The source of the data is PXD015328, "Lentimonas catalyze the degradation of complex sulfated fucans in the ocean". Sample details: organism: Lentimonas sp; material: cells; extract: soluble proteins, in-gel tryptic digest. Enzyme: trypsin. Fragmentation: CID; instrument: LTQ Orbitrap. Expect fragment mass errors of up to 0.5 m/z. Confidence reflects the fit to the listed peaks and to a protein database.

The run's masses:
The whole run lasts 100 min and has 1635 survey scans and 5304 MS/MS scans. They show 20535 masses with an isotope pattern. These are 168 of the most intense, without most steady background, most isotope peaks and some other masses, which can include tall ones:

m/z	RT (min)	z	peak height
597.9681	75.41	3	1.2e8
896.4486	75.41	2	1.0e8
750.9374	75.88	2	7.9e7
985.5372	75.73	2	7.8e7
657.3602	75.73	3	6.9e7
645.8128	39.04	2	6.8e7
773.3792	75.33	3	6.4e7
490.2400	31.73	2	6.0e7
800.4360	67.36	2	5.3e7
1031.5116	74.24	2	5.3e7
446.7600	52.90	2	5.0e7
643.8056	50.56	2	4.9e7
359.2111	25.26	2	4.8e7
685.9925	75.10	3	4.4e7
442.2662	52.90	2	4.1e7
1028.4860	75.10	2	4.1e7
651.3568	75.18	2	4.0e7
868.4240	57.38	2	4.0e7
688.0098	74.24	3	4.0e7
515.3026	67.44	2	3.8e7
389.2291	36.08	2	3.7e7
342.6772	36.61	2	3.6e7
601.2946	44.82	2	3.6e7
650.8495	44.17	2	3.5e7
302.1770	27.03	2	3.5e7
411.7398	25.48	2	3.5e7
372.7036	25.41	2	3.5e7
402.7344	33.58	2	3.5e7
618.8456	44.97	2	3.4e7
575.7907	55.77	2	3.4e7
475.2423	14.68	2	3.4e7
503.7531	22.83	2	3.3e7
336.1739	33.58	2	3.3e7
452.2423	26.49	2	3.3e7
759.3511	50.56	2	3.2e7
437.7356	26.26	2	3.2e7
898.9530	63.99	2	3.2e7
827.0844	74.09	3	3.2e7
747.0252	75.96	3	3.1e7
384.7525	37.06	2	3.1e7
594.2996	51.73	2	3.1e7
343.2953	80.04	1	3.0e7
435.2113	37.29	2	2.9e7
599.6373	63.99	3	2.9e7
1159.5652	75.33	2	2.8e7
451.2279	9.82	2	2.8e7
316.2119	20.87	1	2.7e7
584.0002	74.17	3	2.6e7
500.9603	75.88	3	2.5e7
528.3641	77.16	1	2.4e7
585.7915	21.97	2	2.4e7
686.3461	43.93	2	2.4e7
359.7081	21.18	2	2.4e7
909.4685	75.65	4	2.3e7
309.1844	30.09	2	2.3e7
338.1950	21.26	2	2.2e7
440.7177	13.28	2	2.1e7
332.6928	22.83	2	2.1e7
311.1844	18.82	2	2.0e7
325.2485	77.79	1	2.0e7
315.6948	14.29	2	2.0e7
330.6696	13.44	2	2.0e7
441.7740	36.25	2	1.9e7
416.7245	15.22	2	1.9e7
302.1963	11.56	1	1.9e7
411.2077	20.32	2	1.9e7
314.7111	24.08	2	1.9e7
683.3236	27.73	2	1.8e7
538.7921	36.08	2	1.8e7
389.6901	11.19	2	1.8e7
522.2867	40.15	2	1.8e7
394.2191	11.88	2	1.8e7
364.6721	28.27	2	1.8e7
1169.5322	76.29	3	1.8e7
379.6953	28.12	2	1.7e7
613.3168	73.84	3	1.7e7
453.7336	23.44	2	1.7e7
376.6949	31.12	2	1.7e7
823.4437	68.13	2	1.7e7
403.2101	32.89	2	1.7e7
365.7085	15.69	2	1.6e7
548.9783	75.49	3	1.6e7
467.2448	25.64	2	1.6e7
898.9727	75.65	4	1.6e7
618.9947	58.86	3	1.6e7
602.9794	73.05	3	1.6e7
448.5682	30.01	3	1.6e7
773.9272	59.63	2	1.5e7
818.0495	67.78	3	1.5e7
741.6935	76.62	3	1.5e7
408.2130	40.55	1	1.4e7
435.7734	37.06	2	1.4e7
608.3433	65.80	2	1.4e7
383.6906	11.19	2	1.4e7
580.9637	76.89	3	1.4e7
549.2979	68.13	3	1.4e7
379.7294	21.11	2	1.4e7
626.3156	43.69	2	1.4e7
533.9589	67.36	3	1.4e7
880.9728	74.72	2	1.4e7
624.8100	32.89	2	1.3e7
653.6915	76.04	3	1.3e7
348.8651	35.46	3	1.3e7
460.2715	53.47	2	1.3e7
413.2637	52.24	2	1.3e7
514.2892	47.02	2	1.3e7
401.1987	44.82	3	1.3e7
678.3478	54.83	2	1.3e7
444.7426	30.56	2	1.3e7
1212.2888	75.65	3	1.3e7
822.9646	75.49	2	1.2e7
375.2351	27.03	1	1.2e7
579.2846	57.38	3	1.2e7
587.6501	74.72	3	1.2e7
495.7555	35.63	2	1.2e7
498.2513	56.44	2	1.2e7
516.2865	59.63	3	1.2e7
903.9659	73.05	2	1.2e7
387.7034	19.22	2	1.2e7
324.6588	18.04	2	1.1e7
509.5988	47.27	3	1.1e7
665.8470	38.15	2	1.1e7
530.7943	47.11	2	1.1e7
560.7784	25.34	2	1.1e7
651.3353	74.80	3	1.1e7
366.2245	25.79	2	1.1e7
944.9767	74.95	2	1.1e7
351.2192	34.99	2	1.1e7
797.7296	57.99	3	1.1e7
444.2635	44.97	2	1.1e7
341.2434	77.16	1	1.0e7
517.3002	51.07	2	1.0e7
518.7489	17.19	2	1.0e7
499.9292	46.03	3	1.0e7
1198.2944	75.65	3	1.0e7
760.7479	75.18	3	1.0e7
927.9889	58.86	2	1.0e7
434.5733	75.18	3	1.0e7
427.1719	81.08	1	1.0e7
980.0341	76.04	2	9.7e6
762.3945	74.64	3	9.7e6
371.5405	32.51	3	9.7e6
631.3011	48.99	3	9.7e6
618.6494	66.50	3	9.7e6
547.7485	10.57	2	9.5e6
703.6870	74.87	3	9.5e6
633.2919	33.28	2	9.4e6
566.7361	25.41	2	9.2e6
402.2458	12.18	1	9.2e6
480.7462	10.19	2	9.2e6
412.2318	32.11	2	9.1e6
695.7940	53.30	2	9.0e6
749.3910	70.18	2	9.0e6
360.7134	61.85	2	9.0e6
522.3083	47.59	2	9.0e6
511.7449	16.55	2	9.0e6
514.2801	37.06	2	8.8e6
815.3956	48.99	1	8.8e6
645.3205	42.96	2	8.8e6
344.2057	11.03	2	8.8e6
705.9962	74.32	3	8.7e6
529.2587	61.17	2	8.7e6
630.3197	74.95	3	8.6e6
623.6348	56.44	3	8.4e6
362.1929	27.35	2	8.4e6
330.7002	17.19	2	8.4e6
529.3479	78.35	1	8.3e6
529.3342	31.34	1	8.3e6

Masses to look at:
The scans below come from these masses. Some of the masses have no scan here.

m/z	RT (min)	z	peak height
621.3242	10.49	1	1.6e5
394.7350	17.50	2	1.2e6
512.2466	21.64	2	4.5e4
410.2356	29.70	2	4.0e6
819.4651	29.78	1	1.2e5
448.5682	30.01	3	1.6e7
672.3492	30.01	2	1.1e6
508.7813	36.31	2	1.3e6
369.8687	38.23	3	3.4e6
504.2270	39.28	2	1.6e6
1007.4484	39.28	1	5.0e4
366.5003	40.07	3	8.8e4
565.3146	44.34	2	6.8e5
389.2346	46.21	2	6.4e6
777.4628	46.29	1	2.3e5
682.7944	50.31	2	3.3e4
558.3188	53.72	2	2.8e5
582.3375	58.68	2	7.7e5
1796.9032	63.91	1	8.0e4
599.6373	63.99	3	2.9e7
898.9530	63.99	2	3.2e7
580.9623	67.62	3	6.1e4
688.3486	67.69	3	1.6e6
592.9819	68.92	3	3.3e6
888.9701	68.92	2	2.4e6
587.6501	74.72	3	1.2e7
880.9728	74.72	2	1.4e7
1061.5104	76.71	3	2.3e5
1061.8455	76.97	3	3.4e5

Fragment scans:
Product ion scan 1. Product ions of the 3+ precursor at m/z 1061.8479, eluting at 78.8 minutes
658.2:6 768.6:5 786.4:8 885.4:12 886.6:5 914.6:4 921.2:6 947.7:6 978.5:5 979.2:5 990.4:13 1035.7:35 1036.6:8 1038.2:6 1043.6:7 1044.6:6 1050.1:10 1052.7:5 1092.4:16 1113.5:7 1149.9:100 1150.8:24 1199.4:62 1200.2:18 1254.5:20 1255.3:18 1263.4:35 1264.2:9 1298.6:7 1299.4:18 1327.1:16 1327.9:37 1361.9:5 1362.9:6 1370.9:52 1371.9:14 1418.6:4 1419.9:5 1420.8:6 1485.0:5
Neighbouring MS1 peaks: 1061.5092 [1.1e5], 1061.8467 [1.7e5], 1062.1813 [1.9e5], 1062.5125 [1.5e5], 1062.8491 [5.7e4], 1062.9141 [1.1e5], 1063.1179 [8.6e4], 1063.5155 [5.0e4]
Peaks accounted for: 658.2 is b7+ | 786.4 is b8+ | 885.4 is b9+ | 886.6 is b9+ isotope | 1092.4 is b21-H2O++ or b21-NH3++ | 1113.5 is b11+ | 1199.4 is y10+ | 1200.2 is y10+ isotope | 1327.1 is y24++ | 1419.9 is y26++
Best candidate: ITEVSGAQVDIN[Deamidated]DEGQVLIFATDKESMDR with an M+2 precursor
Chance of being right: 0.50
Lower-ranked matches: ITEVSGAQVDINDEGQ[Deamidated]VLIFATDKESMDR with an M+2 precursor (confidence 0.15)

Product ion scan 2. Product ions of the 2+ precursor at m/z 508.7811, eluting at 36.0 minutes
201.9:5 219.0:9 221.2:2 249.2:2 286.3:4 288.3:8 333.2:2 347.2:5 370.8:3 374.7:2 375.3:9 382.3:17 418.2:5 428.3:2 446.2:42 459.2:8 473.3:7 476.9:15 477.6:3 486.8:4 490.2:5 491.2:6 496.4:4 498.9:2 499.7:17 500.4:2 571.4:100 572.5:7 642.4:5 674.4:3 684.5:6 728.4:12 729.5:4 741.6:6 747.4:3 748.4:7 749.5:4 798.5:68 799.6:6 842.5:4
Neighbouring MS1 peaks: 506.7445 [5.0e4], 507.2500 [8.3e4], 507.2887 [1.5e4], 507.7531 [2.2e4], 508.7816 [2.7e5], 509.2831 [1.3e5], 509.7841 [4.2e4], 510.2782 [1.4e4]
Peaks accounted for: 219.0 is b2+ | 286.3 is y5++ | 333.2 is b4+ | 375.3 is y3+ | 428.3 is b5-H2O+ | 446.2 is b5+ | 473.3 is y9++ | 499.7 is p-H2O++ | 571.4 is y5+ | 572.5 is y5+ isotope | 642.4 is b7+ | 684.5 is y6+ | 741.6 is y7+ | 798.5 is y8+ | 799.6 is y8+ isotope | 842.5 is b9+
Best candidate: AM[Oxidation]GGLPVTVR
Chance of being right: 0.99

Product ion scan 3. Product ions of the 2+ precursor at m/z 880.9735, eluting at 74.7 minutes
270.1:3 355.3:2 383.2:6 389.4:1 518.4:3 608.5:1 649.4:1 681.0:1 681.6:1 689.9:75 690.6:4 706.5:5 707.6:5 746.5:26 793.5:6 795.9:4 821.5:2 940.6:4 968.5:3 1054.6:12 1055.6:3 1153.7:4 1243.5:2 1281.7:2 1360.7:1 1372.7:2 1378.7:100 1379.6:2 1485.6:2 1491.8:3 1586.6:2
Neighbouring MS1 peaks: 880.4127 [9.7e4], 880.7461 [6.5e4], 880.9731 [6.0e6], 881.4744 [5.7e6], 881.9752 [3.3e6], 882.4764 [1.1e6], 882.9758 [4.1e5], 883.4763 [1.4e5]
Peaks accounted for: 270.1 is b3+ | 355.3 is a4+ | 383.2 is b4+ | 389.4 is y3+ | 518.4 is y4+ | 608.5 is b6+ | 649.4 is y5+ | 689.9 is y12++ | 690.6 is b7-NH3+ | 706.5 is y6+ | 707.6 is b7+ | 746.5 is y13++ | 793.5 is y7+ | 795.9 is y14++ | 821.5 is b8+ | 968.5 is b9+ | 1054.6 is y9+ | 1153.7 is y10+ | 1243.5 is b12+ | 1281.7 is y11+ | 1360.7 is y12-H2O+ | 1372.7 is b13+ | 1378.7 is y12+ | 1379.6 is y12+ isotope | 1491.8 is y13+ | 1586.6 is b15+
Best candidate: GIVIPQVNFSGMELTR
Chance of being right: 0.99

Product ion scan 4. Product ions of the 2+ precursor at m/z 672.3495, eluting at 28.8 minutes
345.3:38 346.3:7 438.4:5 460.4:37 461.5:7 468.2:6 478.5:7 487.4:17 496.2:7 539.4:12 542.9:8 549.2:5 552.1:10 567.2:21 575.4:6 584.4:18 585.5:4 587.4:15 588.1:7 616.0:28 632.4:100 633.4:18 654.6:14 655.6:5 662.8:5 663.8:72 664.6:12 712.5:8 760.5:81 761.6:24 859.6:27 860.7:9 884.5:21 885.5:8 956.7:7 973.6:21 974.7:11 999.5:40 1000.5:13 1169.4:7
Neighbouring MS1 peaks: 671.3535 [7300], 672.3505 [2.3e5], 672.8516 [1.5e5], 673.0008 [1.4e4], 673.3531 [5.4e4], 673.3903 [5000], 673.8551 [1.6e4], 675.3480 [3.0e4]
Peaks accounted for: 345.3 is y3+ | 460.4 is y4+ | 461.5 is y4+ isotope | 468.2 is b5-NH3+ | 487.4 is y9++ | 542.9 is y10-H2O++ | 552.1 is y10++ | 575.4 is y5+ | 584.4 is b6+ | 585.5 is b6+ isotope | 587.4 is y11++ | 616.0 is y12++ | 632.4 is y6+ | 633.4 is y6+ isotope | 663.8 is p-H2O++ | 712.5 is b7+ | 760.5 is y7+ | 761.6 is y7+ isotope | 859.6 is y8+ | 860.7 is y8+ isotope | 884.5 is b9+ | 885.5 is b9+ isotope | 956.7 is y9-NH3+ | 973.6 is y9+ | 974.7 is y9+ isotope | 999.5 is b10+ | 1000.5 is b10+ isotope
Best candidate: LGAENVKGDDVAR
Chance of being right: 0.99

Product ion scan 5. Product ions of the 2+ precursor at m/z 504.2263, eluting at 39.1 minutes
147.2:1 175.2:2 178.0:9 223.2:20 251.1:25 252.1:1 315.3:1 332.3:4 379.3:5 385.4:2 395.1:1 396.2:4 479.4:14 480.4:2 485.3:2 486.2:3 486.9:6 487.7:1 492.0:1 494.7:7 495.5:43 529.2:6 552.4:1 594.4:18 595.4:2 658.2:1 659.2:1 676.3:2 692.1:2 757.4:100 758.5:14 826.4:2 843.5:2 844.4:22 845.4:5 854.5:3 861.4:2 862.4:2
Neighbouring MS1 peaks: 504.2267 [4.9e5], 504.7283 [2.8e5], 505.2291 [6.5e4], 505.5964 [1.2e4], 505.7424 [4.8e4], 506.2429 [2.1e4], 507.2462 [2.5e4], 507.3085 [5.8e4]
Peaks accounted for: 147.2 is y1+ | 223.2 is a2+ | 251.1 is b2+ | 332.3 is y3+ | 379.3 is y6++ | 396.2 is b3-H2O+ | 479.4 is y4+ | 480.4 is y4+ isotope | 495.5 is p-H2O++ | 529.2 is b4+ | 594.4 is y5+ | 595.4 is y5+ isotope | 676.3 is b5+ | 757.4 is y6+ | 758.5 is y6+ isotope | 843.5 is b7-H2O+ | 844.4 is y7+ | 845.4 is y7+ isotope | 861.4 is b7+
Best candidate: YSYDFGQK
Chance of being right: 0.99

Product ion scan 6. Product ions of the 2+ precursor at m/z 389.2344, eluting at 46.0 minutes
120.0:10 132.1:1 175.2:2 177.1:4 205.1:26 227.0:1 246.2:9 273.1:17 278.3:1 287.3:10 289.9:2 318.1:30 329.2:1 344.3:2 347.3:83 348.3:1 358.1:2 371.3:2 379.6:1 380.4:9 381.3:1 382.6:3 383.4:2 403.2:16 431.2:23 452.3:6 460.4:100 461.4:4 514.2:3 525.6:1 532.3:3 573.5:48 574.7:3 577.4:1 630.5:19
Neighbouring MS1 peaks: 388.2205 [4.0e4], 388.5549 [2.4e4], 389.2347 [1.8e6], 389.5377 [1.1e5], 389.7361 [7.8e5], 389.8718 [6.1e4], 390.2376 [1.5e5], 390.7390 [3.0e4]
Peaks accounted for: 177.1 is a2+ | 205.1 is b2+ | 246.2 is y2+ | 287.3 is y5++ | 318.1 is b3+ | 347.3 is y3+ | 380.4 is p-H2O++ | 403.2 is a4+ | 431.2 is b4+ | 460.4 is y4+ | 461.4 is y4+ isotope | 514.2 is b5-H2O+ | 532.3 is b5+ | 573.5 is y5+ | 574.7 is y5+ isotope | 630.5 is y6+
Best candidate: FGLITAR
Chance of being right: 0.95

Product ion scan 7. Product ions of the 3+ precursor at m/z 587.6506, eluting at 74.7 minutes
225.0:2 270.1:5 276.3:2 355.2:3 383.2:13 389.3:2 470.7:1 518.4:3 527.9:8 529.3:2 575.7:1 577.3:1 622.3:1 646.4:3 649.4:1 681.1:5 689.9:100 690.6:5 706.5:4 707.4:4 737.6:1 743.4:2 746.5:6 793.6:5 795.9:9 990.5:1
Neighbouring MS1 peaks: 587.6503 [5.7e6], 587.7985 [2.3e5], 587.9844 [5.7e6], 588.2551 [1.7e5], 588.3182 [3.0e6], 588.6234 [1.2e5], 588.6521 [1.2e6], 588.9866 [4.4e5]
Same neutral mass as scan 3, at another charge and at about the same time. Recurring here: scan 3's y3+, y4+, y5+, y6+, y7+, y12++, y13++ and y14++.
Peaks accounted for: 270.1 is b3+ | 276.3 is y2+ | 355.2 is a4+ | 383.2 is b4+ | 389.3 is y3+ | 518.4 is y4+ | 527.9 is y9++ | 649.4 is y5+ | 681.1 is y12-H2O++ | 689.9 is y12++ | 706.5 is y6+ | 743.4 is b14++ | 746.5 is y13++ | 793.6 is y7+ | 795.9 is y14++
Best candidate: GIVIPQVNFSGMELTR
Chance of being right: 0.99

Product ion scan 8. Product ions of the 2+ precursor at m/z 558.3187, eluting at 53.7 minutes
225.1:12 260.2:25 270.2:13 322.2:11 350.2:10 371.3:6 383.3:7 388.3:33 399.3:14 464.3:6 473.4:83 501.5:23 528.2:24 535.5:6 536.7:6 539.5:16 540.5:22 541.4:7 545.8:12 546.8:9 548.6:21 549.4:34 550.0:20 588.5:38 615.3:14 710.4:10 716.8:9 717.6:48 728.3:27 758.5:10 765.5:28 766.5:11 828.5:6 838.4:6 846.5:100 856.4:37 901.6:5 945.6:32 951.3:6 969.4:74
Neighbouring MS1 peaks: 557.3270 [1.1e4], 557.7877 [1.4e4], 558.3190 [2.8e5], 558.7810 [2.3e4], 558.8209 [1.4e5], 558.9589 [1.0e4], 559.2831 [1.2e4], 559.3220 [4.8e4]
Peaks accounted for: 260.2 is y2+ | 270.2 is b3+ | 388.3 is y3+ | 399.3 is b4+ | 464.3 is y8-H2O++ | 473.4 is y8++ | 501.5 is y4+ | 528.2 is b5+ | 549.4 is p-H2O++ | 588.5 is y5+ | 615.3 is b6+ | 710.4 is b7-H2O+ | 717.6 is y6+ | 728.3 is b7+ | 838.4 is b8-H2O+ | 846.5 is y7+ | 856.4 is b8+ | 945.6 is y8+ | 969.4 is b9+
Best candidate: GLVEESLQIK
Chance of being right: 0.99

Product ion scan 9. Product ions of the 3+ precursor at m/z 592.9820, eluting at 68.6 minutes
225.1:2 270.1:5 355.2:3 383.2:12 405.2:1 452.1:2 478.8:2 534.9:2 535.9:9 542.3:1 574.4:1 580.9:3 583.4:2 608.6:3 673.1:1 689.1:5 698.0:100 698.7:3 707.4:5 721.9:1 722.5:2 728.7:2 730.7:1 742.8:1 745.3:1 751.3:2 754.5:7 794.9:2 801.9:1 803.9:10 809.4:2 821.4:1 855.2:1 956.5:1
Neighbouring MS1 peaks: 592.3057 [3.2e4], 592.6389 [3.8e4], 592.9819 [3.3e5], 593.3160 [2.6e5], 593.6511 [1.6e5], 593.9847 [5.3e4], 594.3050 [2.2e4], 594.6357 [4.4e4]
Relative to scan 3, the neutral mass is about 15.99 Da heavier. The peaks in common include that scan's b3+, b4+, b6+ and b7+. Moved by the same mass, divided by the ion's charge: that scan's y6+ to 722.5, y7+ to 809.4, y12++ to 698.0, y13++ to 754.5, y14++ to 803.9.
Peaks accounted for: 270.1 is b3+ | 355.2 is a4+ | 383.2 is b4+ | 478.8 is y8++ | 535.9 is y9++ | 608.6 is b6+ | 698.0 is y12++ | 707.4 is b7+ | 722.5 is y6+ | 754.5 is y13++ | 803.9 is y14++ | 809.4 is y7+
Best candidate: GIVIPQVNFSGM[Oxidation]ELTR
Chance of being right: 0.99

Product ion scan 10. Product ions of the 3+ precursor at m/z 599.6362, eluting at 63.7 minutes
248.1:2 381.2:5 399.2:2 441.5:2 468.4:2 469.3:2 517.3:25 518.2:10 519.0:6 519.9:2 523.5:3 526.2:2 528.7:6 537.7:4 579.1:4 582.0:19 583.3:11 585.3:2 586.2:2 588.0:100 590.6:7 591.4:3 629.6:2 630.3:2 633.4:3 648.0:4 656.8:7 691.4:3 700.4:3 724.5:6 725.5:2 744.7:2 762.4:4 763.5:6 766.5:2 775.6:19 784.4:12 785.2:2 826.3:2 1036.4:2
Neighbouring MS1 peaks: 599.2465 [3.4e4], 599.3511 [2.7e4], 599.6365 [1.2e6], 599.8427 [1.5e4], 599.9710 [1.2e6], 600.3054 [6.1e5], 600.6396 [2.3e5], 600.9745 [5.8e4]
Peaks accounted for: 381.2 is b4-H2O+ | 399.2 is b4+ | 583.3 is y10++ | 633.4 is b6+ | 656.8 is y11++ | 724.5 is y6+ | 725.5 is y6+ isotope | 762.4 is b7+ | 766.5 is b14-H2O++ | 775.6 is b14++ | 784.4 is y14++
Best candidate: ETPASFEPTIDYVVTK
Chance of being right: 0.99

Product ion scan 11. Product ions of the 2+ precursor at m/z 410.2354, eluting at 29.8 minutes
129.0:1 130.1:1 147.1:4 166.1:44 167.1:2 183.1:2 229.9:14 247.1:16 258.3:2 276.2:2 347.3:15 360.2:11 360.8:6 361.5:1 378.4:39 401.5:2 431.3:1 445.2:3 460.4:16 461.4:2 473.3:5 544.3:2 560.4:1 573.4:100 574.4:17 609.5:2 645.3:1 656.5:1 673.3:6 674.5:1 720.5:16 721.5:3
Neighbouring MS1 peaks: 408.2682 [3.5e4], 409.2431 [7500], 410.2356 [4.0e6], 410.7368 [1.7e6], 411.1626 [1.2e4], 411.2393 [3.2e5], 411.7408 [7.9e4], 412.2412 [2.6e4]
Peaks accounted for: 147.1 is y1+ | 247.1 is b2+ | 258.3 is y2-H2O+ | 276.2 is y2+ | 347.3 is y3+ | 360.2 is b3+ | 360.8 is y6++ | 401.5 is p-H2O++ | 445.2 is a4+ | 460.4 is y4+ | 461.4 is y4+ isotope | 473.3 is b4+ | 544.3 is b5+ | 573.4 is y5+ | 574.4 is y5+ isotope | 673.3 is b6+ | 674.5 is b6+ isotope | 720.5 is y6+ | 721.5 is y6+ isotope
Best candidate: VM[Oxidation]LIAEK
Chance of being right: 0.99

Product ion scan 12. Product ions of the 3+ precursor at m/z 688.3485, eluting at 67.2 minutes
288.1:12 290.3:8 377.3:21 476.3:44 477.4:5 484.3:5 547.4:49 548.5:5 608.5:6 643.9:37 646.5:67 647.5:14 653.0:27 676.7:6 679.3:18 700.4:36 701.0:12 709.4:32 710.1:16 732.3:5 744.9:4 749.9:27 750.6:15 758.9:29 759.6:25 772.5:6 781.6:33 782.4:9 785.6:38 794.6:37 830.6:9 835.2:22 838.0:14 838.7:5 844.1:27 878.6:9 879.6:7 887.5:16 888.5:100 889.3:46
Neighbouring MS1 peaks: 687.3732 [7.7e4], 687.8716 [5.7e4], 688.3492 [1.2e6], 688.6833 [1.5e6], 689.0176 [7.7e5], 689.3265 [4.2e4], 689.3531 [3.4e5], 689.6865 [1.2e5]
Peaks accounted for: 288.1 is b2+ | 290.3 is y2+ | 377.3 is y3+ | 476.3 is y4+ | 477.4 is y4+ isotope | 484.3 is b4-H2O+ | 547.4 is y5+ | 548.5 is y5+ isotope | 608.5 is b13-H2O++ | 643.9 is b14-H2O++ | 646.5 is y6+ | 647.5 is y6+ isotope | 653.0 is b14++ | 700.4 is b15-H2O++ | 709.4 is b15++ | 758.9 is b16++ | 759.6 is y7+ | 772.5 is y17-H2O++ | 781.6 is y17++ | 785.6 is b17-H2O++ | 794.6 is b17++ | 830.6 is y8+ | 835.2 is b18-H2O++ | 838.0 is y18++ | 844.1 is b18++ | 878.6 is b19-H2O++ | 887.5 is b19++ | 888.5 is y19++
Best candidate: TWTIPHGGGGPGDAIVAVSDR
Chance of being right: 0.99

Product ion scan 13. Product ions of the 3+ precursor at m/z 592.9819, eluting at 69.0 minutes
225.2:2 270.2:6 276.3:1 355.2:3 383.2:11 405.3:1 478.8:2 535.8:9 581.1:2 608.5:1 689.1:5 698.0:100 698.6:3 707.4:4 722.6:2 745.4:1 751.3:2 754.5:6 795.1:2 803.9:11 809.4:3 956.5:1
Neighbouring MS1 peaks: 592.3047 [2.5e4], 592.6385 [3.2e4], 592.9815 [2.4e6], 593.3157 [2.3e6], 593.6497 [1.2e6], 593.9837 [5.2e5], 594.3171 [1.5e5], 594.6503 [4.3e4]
Same precursor as scan 9 and at about the same time. Recurring here: scan 9's b4+, b7+, y7+, y8++, y9++, y12++, y13++ and y14++.
Peaks accounted for: 270.2 is b3+ | 355.2 is a4+ | 383.2 is b4+ | 478.8 is y8++ | 535.8 is y9++ | 698.0 is y12++ | 707.4 is b7+ | 754.5 is y13++ | 803.9 is y14++ | 809.4 is y7+ | 956.5 is y8+
Best candidate: GIVIPQVNFSGM[Oxidation]ELTR
Chance of being right: 0.99

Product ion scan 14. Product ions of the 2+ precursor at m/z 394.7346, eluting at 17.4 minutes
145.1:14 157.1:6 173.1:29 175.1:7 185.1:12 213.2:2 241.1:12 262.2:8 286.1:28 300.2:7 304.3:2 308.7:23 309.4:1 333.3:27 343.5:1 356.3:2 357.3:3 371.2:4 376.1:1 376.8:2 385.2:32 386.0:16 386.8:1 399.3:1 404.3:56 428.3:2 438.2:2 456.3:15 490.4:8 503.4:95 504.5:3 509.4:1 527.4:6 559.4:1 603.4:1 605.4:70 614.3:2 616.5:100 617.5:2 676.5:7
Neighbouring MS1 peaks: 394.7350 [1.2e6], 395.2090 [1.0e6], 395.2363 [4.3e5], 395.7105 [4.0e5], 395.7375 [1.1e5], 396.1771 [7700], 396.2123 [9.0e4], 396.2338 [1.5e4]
Peaks accounted for: 145.1 is a2+ | 157.1 is y1-H2O+ | 173.1 is b2+ | 175.1 is y1+ | 262.2 is y2+ | 286.1 is b3+ | 308.7 is y6++ | 333.3 is y3+ | 357.3 is b4+ | 428.3 is a5+ | 438.2 is b5-H2O+ | 456.3 is b5+ | 503.4 is y5+ | 504.5 is y5+ isotope | 527.4 is b6+ | 616.5 is y6+ | 617.5 is y6+ isotope
Best candidate: TALAVASR
Chance of being right: 0.50
Lower-ranked matches: TAIAVASR (confidence 0.50)
Mass alone cannot separate the I and L versions.

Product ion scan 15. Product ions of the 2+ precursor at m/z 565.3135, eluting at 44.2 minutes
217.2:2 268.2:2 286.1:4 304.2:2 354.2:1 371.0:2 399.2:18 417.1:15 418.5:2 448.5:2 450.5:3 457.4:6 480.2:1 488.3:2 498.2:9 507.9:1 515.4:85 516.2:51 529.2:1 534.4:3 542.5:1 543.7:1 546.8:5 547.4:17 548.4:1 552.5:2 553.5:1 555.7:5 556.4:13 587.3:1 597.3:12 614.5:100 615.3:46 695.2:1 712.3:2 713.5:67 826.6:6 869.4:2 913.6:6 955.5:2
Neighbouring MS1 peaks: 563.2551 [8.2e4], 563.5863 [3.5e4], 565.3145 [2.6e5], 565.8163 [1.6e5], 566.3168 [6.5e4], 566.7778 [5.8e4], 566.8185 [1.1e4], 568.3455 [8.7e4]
Peaks accounted for: 286.1 is b3-H2O+ | 304.2 is b3+ | 399.2 is b4-H2O+ | 417.1 is b4+ | 418.5 is y4+ | 448.5 is y9-H2O++ | 457.4 is y9++ | 488.3 is a5+ | 498.2 is b5-H2O+ or y5-NH3+ | 515.4 is y5+ | 556.4 is p-H2O++ | 597.3 is b6-H2O+ or y6-NH3+ | 614.5 is y6+ | 615.3 is y6+ isotope | 713.5 is y7+ | 826.6 is y8+ | 913.6 is y9+
Best candidate: DTSLVVPSGVR
Chance of being right: 0.99

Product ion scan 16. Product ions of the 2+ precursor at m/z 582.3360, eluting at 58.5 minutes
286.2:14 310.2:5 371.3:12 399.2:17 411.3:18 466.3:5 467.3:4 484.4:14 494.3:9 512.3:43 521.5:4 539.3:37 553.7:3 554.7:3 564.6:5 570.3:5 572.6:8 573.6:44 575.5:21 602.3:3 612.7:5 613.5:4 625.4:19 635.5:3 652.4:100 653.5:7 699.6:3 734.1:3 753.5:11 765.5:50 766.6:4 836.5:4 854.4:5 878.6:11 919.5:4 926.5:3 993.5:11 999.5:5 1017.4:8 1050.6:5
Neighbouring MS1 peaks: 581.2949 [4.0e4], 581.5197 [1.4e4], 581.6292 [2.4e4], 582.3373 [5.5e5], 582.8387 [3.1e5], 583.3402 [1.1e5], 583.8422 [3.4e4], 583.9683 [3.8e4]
Peaks accounted for: 286.2 is b3+ | 310.2 is y2+ | 371.3 is a4+ | 399.2 is b4+ | 411.3 is y3+ | 484.4 is a5+ | 494.3 is b5-H2O+ | 512.3 is b5+ | 539.3 is y4+ | 573.6 is p-H2O++ | 625.4 is b6+ | 652.4 is y5+ | 653.5 is y5+ isotope | 753.5 is b7+ | 765.5 is y6+ | 766.6 is y6+ isotope | 836.5 is b8-H2O+ | 854.4 is b8+ | 878.6 is y7+ | 993.5 is y8+ | 999.5 is b9-H2O+ | 1050.6 is y9+
Best candidate: LGDLILQTYK
Chance of being right: 0.99

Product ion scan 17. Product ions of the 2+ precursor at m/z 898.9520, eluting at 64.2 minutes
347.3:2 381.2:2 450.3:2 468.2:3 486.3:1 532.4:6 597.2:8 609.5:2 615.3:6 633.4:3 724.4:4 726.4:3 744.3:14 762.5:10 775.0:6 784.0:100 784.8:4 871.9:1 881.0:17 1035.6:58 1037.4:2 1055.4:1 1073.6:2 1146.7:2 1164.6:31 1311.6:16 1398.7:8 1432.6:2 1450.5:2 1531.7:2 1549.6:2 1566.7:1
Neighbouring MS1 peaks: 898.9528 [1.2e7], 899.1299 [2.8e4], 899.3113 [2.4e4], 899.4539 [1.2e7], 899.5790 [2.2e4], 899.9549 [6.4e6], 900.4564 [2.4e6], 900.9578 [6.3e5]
Same neutral mass as scan 10, in a different charge state and at about the same time. Shared peaks include scan 10's b6+, b7+, y6+ and y14++.
Peaks accounted for: 347.3 is y3+ | 381.2 is b4-H2O+ | 468.2 is b5-H2O+ | 609.5 is y5+ | 615.3 is b6-H2O+ | 633.4 is b6+ | 724.4 is y6+ | 726.4 is y13-H2O++ | 744.3 is b7-H2O+ | 762.5 is b7+ | 775.0 is y14-H2O++ | 784.0 is y14++ | 1035.6 is y9+ | 1073.6 is b10+ | 1146.7 is y10-H2O+ | 1164.6 is y10+ | 1311.6 is y11+ | 1398.7 is y12+ | 1450.5 is b13+ | 1531.7 is b14-H2O+
Best candidate: ETPASFEPTIDYVVTK
Chance of being right: 0.99

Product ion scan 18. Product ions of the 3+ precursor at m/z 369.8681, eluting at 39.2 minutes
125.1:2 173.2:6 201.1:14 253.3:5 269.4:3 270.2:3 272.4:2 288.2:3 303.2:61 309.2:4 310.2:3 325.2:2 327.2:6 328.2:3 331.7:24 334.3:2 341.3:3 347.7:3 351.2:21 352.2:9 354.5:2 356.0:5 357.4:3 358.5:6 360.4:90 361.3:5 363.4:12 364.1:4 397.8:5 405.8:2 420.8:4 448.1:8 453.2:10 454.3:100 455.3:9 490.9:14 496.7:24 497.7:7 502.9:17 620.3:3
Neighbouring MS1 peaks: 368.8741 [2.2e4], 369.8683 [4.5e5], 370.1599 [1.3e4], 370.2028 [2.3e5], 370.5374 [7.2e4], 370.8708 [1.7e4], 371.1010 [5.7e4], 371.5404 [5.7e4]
Peaks accounted for: -
Best candidate: none found

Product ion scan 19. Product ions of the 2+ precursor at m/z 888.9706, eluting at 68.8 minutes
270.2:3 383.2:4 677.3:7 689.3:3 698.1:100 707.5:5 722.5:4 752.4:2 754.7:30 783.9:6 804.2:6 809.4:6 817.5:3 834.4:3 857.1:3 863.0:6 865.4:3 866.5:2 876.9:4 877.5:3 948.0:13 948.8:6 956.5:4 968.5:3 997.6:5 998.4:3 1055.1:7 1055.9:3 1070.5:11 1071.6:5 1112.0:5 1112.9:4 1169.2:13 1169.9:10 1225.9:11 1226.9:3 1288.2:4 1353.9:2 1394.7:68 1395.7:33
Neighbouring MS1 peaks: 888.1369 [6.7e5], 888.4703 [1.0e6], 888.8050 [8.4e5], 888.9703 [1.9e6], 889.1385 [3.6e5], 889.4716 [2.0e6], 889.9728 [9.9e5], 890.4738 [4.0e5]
The same neutral mass as scan 9, in a different charge state and at about the same time. Recurring here: that scan's b3+, b4+, b7+, y6+, y7+, y12++, y13++ and y14++.
Peaks accounted for: 270.2 is b3+ | 383.2 is b4+ | 698.1 is y12++ | 707.5 is b7+ | 722.5 is y6+ | 754.7 is y13++ | 804.2 is y14++ | 809.4 is y7+ | 956.5 is y8+ | 968.5 is b9+ | 1070.5 is y9+ | 1071.6 is y9+ isotope | 1169.9 is y10+ | 1394.7 is y12+ | 1395.7 is y12+ isotope
Best candidate: GIVIPQVNFSGM[Oxidation]ELTR
Chance of being right: 0.99

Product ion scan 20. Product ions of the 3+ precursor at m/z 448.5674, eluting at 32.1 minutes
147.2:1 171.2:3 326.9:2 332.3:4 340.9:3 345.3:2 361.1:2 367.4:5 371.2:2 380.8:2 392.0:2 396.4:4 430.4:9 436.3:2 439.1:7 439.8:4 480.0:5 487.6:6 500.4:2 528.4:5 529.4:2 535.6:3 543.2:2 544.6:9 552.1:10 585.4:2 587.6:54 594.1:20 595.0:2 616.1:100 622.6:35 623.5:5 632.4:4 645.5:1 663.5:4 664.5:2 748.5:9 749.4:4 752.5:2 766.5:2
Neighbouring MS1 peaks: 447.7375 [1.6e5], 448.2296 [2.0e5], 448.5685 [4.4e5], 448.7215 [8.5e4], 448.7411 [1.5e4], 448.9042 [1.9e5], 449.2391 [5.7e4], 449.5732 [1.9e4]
Same neutral mass as scan 4, at another charge, but 3 min later. The peaks in common include scan 4's y6+, y9++, y10++, y11++ and y12++.
Peaks accounted for: 171.2 is b2+ | 430.4 is y8++ | 487.6 is y9++ | 552.1 is y10++ | 585.4 is b12++ | 587.6 is y11++ | 616.1 is y12++ | 632.4 is y6+
Best candidate: LGAENVKGDDVAR
Chance of being right: 0.99

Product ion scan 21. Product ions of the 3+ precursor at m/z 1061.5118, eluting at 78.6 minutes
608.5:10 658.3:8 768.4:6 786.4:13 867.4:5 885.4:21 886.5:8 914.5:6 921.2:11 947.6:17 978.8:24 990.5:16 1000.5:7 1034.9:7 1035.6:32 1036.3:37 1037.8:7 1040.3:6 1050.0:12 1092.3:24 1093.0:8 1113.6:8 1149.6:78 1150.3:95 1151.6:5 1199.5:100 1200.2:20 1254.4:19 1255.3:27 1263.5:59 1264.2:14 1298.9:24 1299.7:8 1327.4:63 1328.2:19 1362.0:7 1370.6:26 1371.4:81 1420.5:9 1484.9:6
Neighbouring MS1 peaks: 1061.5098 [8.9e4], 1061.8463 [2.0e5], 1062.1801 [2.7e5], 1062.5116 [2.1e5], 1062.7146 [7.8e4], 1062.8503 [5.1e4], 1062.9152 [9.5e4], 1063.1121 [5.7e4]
Peaks accounted for: 658.3 is b7+ | 768.4 is b8-H2O+ | 786.4 is b8+ | 867.4 is b9-H2O+ | 885.4 is b9+ | 886.5 is b9+ isotope | 1000.5 is b10+ | 1034.9 is y18++ | 1092.3 is b21-H2O++ | 1113.6 is b11+ | 1151.6 is b22++ | 1199.5 is y10+ | 1370.6 is y25++
Best candidate: ITEVSGAQVDIN[Deamidated]DEGQVLIFATDKESMDR with an M+1 precursor
Chance of being right: 0.60
Lower-ranked matches: ITEVSGAQVDINDEGQ[Deamidated]VLIFATDKESMDR with an M+1 precursor (confidence 0.20)

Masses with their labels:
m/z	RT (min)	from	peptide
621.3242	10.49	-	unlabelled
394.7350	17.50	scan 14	TALAVASR (I or L uncertain)
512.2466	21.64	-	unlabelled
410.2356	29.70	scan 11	VM[Oxidation]LIAEK
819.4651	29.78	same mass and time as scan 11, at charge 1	VM[Oxidation]LIAEK
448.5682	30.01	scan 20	LGAENVKGDDVAR
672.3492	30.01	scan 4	LGAENVKGDDVAR
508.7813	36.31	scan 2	AM[Oxidation]GGLPVTVR
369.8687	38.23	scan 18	unlabelled
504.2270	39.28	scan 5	YSYDFGQK
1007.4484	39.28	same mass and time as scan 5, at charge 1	YSYDFGQK
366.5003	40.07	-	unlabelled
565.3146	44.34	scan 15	DTSLVVPSGVR
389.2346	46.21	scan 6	FGLITAR
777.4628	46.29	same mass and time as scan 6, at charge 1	FGLITAR
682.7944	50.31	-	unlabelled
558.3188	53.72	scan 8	GLVEESLQIK
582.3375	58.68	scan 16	LGDLILQTYK
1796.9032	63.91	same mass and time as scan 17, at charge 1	ETPASFEPTIDYVVTK
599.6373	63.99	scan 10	ETPASFEPTIDYVVTK
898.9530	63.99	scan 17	ETPASFEPTIDYVVTK
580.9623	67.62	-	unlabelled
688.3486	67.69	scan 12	TWTIPHGGGGPGDAIVAVSDR
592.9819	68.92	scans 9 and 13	GIVIPQVNFSGM[Oxidation]ELTR
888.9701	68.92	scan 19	GIVIPQVNFSGM[Oxidation]ELTR
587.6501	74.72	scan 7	GIVIPQVNFSGMELTR
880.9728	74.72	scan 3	GIVIPQVNFSGMELTR
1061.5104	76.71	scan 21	ITEVSGAQVDIN[Deamidated]DEGQVLIFATDKESMDR with an M+1 precursor (uncertain)
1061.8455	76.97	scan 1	ITEVSGAQVDIN[Deamidated]DEGQVLIFATDKESMDR with an M+2 precursor (uncertain)